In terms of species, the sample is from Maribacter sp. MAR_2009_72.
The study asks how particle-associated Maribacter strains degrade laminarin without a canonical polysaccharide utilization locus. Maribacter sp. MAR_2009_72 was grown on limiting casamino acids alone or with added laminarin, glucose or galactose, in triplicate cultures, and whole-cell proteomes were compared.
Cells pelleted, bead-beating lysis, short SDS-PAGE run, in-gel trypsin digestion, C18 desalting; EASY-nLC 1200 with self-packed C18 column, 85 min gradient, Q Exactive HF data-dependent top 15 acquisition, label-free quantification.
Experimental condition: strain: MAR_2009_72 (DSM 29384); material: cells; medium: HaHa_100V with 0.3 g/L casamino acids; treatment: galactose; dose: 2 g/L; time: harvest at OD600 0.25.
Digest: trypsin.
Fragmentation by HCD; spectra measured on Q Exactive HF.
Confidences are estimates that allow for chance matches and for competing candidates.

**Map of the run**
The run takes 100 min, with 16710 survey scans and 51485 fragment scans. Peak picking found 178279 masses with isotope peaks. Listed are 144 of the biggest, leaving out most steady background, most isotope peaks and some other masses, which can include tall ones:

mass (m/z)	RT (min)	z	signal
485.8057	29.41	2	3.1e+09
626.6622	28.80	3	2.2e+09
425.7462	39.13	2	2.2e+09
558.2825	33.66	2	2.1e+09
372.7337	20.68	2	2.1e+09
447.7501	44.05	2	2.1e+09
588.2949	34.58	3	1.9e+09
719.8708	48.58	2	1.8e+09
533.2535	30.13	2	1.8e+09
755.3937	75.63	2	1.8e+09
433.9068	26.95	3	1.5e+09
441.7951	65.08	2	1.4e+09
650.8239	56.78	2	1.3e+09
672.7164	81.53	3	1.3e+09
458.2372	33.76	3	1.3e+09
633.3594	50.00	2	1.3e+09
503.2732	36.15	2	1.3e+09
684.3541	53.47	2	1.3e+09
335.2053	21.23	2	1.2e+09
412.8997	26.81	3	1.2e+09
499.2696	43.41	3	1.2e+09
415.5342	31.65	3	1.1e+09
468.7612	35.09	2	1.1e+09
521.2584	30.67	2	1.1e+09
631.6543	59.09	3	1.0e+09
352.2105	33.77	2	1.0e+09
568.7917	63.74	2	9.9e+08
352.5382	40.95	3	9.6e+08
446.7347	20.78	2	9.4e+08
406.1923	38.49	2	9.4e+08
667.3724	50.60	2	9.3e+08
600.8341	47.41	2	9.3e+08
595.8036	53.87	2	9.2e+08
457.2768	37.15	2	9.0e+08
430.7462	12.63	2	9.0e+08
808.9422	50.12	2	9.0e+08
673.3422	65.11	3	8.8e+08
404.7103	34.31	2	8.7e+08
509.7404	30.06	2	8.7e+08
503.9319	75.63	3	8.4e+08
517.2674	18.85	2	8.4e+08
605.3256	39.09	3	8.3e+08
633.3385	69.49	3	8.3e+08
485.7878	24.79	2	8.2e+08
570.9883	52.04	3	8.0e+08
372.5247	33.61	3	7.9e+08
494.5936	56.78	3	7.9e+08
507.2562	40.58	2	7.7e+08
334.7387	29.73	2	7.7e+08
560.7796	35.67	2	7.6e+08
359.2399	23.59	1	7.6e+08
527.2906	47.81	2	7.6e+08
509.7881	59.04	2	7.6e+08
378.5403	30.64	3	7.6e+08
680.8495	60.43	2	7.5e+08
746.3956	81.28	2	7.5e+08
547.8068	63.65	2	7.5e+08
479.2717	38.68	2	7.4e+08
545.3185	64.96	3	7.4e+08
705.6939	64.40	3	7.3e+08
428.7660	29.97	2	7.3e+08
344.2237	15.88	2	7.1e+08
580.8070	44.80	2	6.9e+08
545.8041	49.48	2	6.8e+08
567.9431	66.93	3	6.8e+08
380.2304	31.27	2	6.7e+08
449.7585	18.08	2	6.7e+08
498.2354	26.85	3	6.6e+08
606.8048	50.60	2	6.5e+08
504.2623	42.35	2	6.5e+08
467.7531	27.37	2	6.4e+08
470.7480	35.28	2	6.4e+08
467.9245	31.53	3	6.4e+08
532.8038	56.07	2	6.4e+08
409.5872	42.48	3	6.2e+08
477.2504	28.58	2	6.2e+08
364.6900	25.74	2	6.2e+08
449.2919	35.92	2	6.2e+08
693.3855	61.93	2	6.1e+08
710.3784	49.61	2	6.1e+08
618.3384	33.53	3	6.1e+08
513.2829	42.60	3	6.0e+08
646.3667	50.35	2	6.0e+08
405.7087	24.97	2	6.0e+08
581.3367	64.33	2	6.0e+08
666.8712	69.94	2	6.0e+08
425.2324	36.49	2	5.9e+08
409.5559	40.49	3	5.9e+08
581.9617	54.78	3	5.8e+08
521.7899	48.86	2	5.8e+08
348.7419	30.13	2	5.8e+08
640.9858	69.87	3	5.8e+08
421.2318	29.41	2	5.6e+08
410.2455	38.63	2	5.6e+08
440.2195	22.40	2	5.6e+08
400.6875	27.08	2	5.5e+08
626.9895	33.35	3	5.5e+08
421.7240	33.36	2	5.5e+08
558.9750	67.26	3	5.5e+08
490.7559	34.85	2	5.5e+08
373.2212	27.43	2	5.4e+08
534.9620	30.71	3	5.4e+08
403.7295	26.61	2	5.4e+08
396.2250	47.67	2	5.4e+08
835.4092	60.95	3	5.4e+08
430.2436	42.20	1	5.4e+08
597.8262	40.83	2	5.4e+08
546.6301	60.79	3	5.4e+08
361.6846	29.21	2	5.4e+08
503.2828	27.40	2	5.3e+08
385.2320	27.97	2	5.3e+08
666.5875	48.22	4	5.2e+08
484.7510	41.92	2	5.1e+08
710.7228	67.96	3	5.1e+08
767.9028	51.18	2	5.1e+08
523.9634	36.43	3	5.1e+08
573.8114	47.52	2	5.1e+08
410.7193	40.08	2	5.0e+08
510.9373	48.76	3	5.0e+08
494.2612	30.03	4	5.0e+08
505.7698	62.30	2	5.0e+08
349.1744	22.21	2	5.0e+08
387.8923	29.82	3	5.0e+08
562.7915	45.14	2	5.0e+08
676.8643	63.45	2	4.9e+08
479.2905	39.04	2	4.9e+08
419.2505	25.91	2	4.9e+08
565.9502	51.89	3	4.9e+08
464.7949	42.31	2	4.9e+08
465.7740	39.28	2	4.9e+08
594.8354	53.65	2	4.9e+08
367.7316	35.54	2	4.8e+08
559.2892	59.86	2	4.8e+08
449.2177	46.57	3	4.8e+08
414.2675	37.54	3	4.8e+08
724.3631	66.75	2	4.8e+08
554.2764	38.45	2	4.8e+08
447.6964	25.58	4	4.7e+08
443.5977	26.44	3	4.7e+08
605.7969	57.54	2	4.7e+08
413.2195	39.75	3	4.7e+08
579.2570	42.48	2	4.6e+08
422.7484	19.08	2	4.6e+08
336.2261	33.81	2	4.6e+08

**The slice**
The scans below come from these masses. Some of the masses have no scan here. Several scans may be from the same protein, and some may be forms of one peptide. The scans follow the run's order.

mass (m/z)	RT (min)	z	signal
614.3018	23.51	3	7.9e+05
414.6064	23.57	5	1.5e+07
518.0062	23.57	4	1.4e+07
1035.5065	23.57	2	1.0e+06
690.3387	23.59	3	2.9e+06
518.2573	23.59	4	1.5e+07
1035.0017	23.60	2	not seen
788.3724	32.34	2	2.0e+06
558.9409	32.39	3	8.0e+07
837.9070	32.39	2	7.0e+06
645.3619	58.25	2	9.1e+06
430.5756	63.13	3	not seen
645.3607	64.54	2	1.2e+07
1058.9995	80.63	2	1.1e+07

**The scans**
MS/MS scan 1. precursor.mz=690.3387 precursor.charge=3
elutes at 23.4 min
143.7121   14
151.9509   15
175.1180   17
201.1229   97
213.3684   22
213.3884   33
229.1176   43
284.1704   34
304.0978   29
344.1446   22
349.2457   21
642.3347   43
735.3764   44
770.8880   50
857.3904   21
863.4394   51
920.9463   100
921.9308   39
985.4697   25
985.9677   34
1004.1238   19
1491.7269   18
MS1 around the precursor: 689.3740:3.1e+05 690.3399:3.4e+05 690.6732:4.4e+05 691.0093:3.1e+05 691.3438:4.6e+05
Assigned peaks:
* 201.12 = a2+
* 229.12 = b2+
* 284.17 = y2+
* 344.14 = b3+
* 642.33 = y11++
* 735.38 = y12++
* 770.89 = y13++
* 863.44 = y15++
* 920.95 = y16++
* 985.47 = y17++
* 985.97 = y17++ isotope
Possible identities:
  VEDGQAWVTRPSDSKEHK (probable)

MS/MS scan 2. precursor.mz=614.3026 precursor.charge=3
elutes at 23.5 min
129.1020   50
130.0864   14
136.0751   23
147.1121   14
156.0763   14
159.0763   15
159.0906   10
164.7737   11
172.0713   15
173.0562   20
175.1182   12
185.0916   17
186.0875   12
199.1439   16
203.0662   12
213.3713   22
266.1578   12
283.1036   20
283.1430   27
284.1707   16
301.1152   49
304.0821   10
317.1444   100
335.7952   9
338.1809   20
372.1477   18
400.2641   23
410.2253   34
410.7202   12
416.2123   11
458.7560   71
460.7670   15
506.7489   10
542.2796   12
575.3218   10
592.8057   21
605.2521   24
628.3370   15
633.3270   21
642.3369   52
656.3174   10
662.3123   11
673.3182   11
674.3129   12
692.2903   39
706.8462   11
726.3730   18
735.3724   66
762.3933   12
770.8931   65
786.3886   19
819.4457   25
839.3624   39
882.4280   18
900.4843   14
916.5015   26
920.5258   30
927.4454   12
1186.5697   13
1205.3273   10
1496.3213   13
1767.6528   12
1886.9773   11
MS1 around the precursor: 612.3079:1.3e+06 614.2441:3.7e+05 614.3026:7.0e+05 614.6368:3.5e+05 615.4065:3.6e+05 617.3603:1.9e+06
Compared with scan 1, this peptide measures about 228.11 Da lighter. Shared peaks include that scan's y2+, y11++, y12++ and y13++.
Assigned peaks:
* 129.10 = y1-H2O+
* 130.09 = y1-NH3+
* 147.11 = y1+
* 159.09 = imm W
* 173.06 = b2+
* 266.16 = y2-H2O+
* 283.10 = b3-H2O+
* 284.17 = y2+
* 301.12 = b3+
* 372.15 = b4+
* 542.28 = y9++
* 592.81 = y10++
* 628.34 = y5+
* 633.33 = y11-H2O++
* 642.34 = y11++
* 726.37 = y12-H2O++
* 735.37 = y12++
* 762.39 = y13-NH3++
* 770.89 = y13++
* 927.45 = y8+
Possible identities:
  DGQAWVTRPSDSKEHK (secure)

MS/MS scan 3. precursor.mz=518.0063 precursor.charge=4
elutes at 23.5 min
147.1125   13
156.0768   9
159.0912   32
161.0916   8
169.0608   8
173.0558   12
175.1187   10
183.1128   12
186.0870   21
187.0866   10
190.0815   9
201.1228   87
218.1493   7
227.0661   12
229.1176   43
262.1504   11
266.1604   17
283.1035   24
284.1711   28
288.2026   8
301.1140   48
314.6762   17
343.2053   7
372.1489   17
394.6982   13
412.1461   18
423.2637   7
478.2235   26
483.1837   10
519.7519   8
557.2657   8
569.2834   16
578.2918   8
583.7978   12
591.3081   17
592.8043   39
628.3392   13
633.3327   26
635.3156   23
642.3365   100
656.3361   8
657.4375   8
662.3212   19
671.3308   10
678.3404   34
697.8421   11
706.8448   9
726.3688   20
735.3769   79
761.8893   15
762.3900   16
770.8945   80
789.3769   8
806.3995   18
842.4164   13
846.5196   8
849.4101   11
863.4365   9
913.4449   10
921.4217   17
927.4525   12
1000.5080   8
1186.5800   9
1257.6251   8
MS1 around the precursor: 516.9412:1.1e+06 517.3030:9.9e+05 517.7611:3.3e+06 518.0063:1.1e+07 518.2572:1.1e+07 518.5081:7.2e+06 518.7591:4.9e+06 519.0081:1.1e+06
Same neutral mass as scan 1, at another charge and at about the same time. Shared peaks include that scan's b2+, y2+, y11++, y12++, y13++ and y15++.
Assigned peaks:
* 147.11 = y1+
* 159.09 = imm W
* 173.06 = internal DG
* 186.09 = internal GQ
* 201.12 = a2+
* 229.12 = b2+
* 262.15 = y4-H2O++
* 266.16 = y2-H2O+
* 284.17 = y2+
* 301.11 = internal DGQ
* 314.68 = y5++
* 372.15 = internal DGQA
* 583.80 = y10-H2O++
* 592.80 = y10++
* 628.34 = y5+
* 633.33 = y11-H2O++
* 642.34 = y11++
* 726.37 = y12-H2O++
* 735.38 = y12++
* 761.89 = y13-H2O++
* 762.39 = y13-H2O++ isotope
* 770.89 = y13++
* 863.44 = y15++
* 927.45 = y8+
Possible identities:
  VEDGQAWVTRPSDSKEHK (secure)

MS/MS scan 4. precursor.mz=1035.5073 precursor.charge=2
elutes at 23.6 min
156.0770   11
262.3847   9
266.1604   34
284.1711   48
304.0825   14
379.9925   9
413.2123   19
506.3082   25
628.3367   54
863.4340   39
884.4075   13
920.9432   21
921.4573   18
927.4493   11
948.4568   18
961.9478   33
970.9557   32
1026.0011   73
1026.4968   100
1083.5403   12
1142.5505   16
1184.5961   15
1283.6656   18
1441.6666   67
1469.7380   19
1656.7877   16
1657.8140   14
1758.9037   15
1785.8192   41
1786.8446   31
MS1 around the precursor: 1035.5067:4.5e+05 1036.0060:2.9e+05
Assigned peaks:
* 266.16 = y2-H2O+
* 284.17 = y2+
* 413.21 = y3+
* 628.34 = y5+
* 863.43 = y15++
* 884.41 = b16-H2O++
* 920.94 = y16++
* 927.45 = y8+
* 961.95 = b17++
* 1026.00 = precursor-H2O++
* 1026.50 = precursor-NH3++
* 1083.54 = y9+
* 1142.55 = b10+
* 1184.60 = y10+
* 1283.67 = y11+
* 1441.67 = b13+
* 1469.74 = y12+
* 1656.79 = b15+
* 1785.82 = b16+
Possible identities:
  VEDGQAWVTRPSDSKEHK as its M+1 isotope (secure)

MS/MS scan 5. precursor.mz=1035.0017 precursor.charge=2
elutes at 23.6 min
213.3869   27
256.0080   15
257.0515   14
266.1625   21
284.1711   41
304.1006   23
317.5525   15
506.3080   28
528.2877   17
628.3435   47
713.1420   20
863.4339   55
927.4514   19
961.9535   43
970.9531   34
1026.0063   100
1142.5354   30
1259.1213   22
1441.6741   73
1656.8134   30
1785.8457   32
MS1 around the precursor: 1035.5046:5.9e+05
Same neutral mass as scan 3, at another charge and at about the same time. The peaks in common include scan 3's y2+, y5+, y8+ and y15++.
Assigned peaks:
* 266.16 = y2-H2O+
* 284.17 = y2+
* 628.34 = y5+
* 863.43 = y15++
* 927.45 = y8+
* 961.95 = b17++
* 1026.01 = precursor-H2O++
* 1441.67 = b13+
* 1656.81 = b15+
* 1785.85 = b16+
Possible identities:
  VEDGQAWVTRPSDSKEHK (probable)

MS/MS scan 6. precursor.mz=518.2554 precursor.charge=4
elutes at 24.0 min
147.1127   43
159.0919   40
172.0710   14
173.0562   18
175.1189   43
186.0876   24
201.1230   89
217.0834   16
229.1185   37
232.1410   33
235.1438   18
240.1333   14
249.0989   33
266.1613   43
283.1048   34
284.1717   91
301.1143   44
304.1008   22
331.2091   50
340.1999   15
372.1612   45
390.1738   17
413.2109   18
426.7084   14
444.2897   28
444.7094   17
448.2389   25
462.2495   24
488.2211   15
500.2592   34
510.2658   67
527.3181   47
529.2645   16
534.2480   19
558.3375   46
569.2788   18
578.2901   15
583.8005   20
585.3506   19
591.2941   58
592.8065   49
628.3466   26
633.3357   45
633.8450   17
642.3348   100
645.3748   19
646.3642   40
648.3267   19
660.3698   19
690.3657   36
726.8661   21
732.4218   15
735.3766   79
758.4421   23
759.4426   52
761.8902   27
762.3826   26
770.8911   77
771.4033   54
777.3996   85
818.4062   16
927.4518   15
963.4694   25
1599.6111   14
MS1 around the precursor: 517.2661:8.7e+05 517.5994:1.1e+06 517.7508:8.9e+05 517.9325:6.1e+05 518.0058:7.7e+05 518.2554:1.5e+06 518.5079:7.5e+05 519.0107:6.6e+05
Assigned peaks:
* 147.11 = y1+
* 159.09 = imm W
* 201.12 = a2+
* 229.12 = b2+
* 266.16 = y2-H2O+
* 284.17 = y2+
* 301.11 = internal DGQ
* 413.21 = y3+
* 583.80 = y10-H2O++
* 592.81 = y10++
* 628.35 = y5+
* 633.34 = y11-H2O++
* 642.33 = y11++
* 726.87 = y12-NH3++
* 735.38 = y12++
* 761.89 = y13-H2O++
* 762.38 = y13-NH3++
* 770.89 = y13++
* 927.45 = y8+
Possible identities:
  VEDGQAWVTRPSDSKEHK as its M+1 isotope (probable)
  VEDGQ[Deamidated]AWVTRPSDSKEHK (outside chance)
Either deamidation, or the instrument picked a heavier isotope.

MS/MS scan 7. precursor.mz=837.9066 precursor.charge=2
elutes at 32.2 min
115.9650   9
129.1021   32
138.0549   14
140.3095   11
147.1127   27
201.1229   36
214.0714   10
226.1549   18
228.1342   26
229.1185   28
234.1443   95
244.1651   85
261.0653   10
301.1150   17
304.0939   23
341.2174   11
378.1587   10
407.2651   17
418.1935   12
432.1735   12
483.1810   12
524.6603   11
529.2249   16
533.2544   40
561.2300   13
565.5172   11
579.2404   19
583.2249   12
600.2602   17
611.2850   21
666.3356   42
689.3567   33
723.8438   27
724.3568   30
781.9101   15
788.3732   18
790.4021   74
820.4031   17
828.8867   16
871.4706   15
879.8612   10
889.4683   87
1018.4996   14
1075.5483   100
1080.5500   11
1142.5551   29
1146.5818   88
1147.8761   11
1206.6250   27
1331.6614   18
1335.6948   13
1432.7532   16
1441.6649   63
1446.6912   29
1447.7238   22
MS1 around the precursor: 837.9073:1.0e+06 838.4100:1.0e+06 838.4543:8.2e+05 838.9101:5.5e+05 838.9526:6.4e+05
Compared with scan 5, this peptide measures about 394.19 Da lighter. Shared peaks include that scan's b13+. Shifted by that mass, divided by the ion's charge: that scan's y8+ to 533.25 (y5+ here), y15++ to 666.34 (y12++ here).
Assigned peaks:
* 129.10 = y1-H2O+
* 147.11 = y1+
* 201.12 = a2+
* 229.12 = b2+
* 234.14 = y2+
* 301.12 = internal DGQ
* 418.19 = y4-H2O+
* 529.22 = b5+
* 533.25 = y5+
* 600.26 = b6+
* 666.34 = y12++
* 689.36 = y6+
* 723.84 = y13++
* 788.37 = y14++
* 790.40 = y7+
* 871.47 = y8-H2O+
* 889.47 = y8+
* 1075.55 = y9+
* 1142.56 = b10+
* 1146.58 = y10+
* 1331.66 = y12+
* 1441.66 = b13+
* 1446.69 = y13+
Possible identities:
  VEDGQAWVTRPSDSK (secure)

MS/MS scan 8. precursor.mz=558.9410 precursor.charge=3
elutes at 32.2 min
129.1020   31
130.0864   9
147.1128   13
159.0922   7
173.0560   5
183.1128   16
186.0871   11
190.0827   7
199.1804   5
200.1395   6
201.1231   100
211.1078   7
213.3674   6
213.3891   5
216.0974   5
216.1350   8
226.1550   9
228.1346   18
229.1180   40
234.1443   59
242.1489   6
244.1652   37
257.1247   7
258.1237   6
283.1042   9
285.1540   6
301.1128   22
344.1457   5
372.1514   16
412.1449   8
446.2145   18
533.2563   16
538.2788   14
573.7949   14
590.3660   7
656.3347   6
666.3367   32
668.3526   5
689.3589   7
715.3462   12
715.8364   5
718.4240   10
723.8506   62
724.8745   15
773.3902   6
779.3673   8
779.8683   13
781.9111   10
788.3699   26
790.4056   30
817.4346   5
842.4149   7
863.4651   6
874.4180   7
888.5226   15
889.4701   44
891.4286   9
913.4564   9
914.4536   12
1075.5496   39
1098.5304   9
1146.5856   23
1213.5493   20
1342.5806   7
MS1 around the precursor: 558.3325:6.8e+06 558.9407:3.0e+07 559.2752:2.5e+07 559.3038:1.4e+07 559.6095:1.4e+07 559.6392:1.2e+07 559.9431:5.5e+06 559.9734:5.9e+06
Same neutral mass as scan 7, in a different charge state and at about the same time. Shared peaks include scan 7's y6+, y7+, y8+, y9+, y10+, y12++, y13++ and y14++.
Assigned peaks:
* 129.10 = y1-H2O+
* 130.09 = y1-NH3+
* 147.11 = y1+
* 159.09 = imm W
* 173.06 = internal DG
* 186.09 = internal GQ
* 201.12 = a2+
* 211.11 = b2-H2O+
* 216.14 = y2-H2O+
* 229.12 = b2+
* 234.14 = y2+
* 257.12 = internal GQA
* 258.12 = y5-H2O++
* 301.11 = internal DGQ
* 344.15 = b3+
* 372.15 = internal DGQA
* 533.26 = y5+
* 538.28 = y9++
* 573.79 = y10++
* 666.34 = y12++
* 689.36 = y6+
* 715.35 = y13-NH3++
* 723.85 = y13++
* 779.37 = y14-H2O++
* 779.87 = y14-NH3++
* 788.37 = y14++
* 790.41 = y7+
* 889.47 = y8+
* 1075.55 = y9+
* 1146.59 = y10+
Possible identities:
  VEDGQAWVTRPSDSK (secure)

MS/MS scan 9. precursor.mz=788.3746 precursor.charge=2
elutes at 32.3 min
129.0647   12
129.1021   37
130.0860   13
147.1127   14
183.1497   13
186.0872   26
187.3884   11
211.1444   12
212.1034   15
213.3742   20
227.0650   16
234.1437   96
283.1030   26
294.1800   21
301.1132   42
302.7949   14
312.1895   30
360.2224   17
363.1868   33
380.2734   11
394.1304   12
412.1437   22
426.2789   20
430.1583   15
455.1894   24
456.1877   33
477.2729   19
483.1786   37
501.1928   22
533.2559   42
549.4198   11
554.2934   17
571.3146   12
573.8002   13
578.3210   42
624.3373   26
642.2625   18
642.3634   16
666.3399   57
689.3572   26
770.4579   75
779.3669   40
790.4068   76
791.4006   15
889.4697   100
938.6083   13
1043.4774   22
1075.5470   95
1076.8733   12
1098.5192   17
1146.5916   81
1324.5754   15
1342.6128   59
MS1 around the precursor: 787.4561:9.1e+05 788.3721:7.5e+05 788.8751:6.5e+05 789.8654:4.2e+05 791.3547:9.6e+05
Relative to scan 7, the neutral mass is about 99.06 Da lighter. The peaks in common include that scan's y2+, y5+, y6+, y7+, y8+, y9+, y10+ and y12++. Moved by the same mass: scan 7's b5+ to 430.16 (b4+ here), b6+ to 501.19 (b5+ here), b10+ to 1043.48 (b9+ here), b13+ to 1342.61 (b12+ here).
Assigned peaks:
* 129.10 = y1-H2O+
* 130.09 = y1-NH3+
* 147.11 = y1+
* 186.09 = internal GQ
* 227.07 = b2-H2O+
* 234.14 = y2+
* 301.11 = internal DGQ
* 412.14 = b4-H2O+
* 430.16 = b4+
* 483.18 = b5-H2O+
* 501.19 = b5+
* 533.26 = y5+
* 573.80 = y10++
* 666.34 = y12++
* 689.36 = y6+
* 779.37 = precursor-H2O++
* 790.41 = y7+
* 889.47 = y8+
* 1043.48 = b9+
* 1075.55 = y9+
* 1146.59 = y10+
* 1324.58 = b12-H2O+
* 1342.61 = b12+
Possible identities:
  EDGQAWVTRPSDSK (secure)

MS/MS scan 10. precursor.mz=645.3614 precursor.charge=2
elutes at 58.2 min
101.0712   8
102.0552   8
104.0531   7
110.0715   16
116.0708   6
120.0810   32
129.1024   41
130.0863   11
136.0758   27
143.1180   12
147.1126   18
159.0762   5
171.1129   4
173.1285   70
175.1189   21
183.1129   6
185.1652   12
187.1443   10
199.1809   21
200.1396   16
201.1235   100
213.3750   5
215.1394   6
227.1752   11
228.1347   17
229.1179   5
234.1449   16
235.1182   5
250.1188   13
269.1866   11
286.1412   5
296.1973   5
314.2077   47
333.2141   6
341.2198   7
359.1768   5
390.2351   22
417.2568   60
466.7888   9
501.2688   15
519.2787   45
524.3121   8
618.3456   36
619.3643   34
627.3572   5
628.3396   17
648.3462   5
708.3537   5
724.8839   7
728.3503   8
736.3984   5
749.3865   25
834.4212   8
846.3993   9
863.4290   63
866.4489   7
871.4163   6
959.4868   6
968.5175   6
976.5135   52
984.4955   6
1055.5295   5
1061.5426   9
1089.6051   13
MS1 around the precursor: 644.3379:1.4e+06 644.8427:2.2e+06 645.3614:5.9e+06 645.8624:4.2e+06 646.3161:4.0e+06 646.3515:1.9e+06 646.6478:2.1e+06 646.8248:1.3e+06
Assigned peaks:
* 102.06 = imm E
* 104.05 = imm M
* 129.10 = y1-H2O+
* 130.09 = y1-NH3+
* 147.11 = y1+
* 173.13 = a2+
* 183.11 = b2-H2O+
* 199.18 = internal LI-CO
* 200.14 = internal LN-CO
* 201.12 = b2+
* 227.18 = internal LI
* 228.13 = internal LN
* 229.12 = internal VE
* 234.14 = y2+
* 286.14 = internal VEG
* 296.20 = b3-H2O+
* 314.21 = b3+
* 333.21 = y3+
* 341.22 = internal ILN
* 359.18 = internal LNM
* 390.24 = y4+
* 501.27 = y5-H2O+
* 519.28 = y5+
* 524.31 = b5-NH3+
* 618.35 = y6+
* 749.39 = y7+
* 846.40 = y8-NH3+
* 863.43 = y8+
* 959.49 = y9-NH3+
* 976.51 = y9+
* 1089.61 = y10+
Possible identities:
  SLILNMVEGVSK (secure)

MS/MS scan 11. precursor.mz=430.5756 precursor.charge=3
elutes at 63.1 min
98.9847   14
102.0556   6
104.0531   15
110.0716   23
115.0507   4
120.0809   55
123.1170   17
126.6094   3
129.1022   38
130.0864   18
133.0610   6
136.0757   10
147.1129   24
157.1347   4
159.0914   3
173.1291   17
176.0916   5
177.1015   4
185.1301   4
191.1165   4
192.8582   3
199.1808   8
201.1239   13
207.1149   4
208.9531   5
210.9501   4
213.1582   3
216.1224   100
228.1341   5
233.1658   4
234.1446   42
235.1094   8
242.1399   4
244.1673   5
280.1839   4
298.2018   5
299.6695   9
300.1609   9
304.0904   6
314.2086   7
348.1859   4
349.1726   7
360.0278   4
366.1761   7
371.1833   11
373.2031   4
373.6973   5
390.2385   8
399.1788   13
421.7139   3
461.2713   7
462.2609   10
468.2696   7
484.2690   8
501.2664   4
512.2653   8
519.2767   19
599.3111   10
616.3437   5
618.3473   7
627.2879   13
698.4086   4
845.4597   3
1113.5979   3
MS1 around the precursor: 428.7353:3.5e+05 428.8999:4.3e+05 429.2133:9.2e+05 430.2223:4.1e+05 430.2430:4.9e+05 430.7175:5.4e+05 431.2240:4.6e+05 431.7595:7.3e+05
The same neutral mass as scan 10, at another charge, but 5 min later. The peaks in common include that scan's b2+, b3+, y1+, y2+, y4+, y5+ and y6+.
Assigned peaks:
* 102.06 = imm E
* 104.05 = imm M
* 129.10 = y1-H2O+
* 130.09 = y1-NH3+
* 147.11 = y1+
* 173.13 = a2+
* 201.12 = b2+
* 234.14 = y2+
* 314.21 = b3+
* 390.24 = y4+
* 501.27 = y5-H2O+
* 519.28 = y5+
* 618.35 = y6+
Possible identities:
  SLILNMVEGVSK (secure)

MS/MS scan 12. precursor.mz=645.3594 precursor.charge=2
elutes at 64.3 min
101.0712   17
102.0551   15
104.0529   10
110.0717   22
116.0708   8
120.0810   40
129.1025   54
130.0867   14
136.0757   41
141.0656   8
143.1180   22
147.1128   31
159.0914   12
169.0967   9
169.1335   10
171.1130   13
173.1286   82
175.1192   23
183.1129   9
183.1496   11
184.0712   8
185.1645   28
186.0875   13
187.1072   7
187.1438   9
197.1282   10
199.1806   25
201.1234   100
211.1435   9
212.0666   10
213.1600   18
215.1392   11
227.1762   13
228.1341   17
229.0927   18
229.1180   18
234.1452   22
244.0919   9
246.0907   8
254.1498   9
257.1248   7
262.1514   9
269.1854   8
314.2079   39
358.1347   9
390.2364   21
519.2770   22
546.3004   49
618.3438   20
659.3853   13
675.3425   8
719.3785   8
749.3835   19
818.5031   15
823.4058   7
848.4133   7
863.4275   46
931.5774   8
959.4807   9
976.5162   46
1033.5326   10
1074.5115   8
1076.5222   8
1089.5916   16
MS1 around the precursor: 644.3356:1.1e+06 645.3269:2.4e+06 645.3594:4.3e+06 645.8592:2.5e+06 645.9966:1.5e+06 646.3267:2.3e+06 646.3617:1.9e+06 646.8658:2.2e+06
Same neutral mass as scan 11, in a different charge state. Shared peaks include that scan's b2+, b3+, y1+, y2+, y4+, y5+ and y6+.
Assigned peaks:
* 102.06 = imm E
* 104.05 = imm M
* 129.10 = y1-H2O+
* 130.09 = y1-NH3+
* 147.11 = y1+
* 169.10 = internal VS-H2O
* 173.13 = a2+
* 183.11 = b2-H2O+
* 187.11 = internal VS
* 199.18 = internal LI-CO
* 201.12 = b2+
* 227.18 = internal LI
* 228.13 = internal LN
* 229.12 = internal VE
* 234.15 = y2+
* 246.09 = internal NM
* 314.21 = b3+
* 390.24 = y4+
* 519.28 = y5+
* 618.34 = y6+
* 749.38 = y7+
* 863.43 = y8+
* 959.48 = y9-NH3+
* 976.52 = y9+
* 1089.59 = y10+
Possible identities:
  SLILNMVEGVSK (secure)

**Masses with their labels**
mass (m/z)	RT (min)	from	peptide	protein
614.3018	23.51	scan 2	DGQAWVTRPSDSKEHK	rplF
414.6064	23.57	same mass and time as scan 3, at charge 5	VEDGQAWVTRPSDSKEHK	rplF
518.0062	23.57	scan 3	VEDGQAWVTRPSDSKEHK	rplF
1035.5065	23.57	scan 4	VEDGQAWVTRPSDSKEHK as its M+1 isotope	rplF
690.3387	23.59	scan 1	VEDGQAWVTRPSDSKEHK	rplF
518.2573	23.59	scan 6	VEDGQAWVTRPSDSKEHK as its M+1 isotope	rplF
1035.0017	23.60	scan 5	VEDGQAWVTRPSDSKEHK	rplF
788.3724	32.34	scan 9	EDGQAWVTRPSDSK	rplF
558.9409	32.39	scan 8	VEDGQAWVTRPSDSK	rplF
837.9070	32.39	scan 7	VEDGQAWVTRPSDSK	rplF
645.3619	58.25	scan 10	SLILNMVEGVSK	a variant or close relative of rplF
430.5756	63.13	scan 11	SLILNMVEGVSK	a variant or close relative of rplF
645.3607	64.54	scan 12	SLILNMVEGVSK	a variant or close relative of rplF
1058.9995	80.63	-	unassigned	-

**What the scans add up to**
- Scans 1, 2, 3, 4, 5, 6, 7, 8, 9, 10, 11 and 12: 5 peptides of Large ribosomal subunit protein uL6 (rplF, A0A1H4NBF3, Maribacter dokdonensis) or of its close relatives.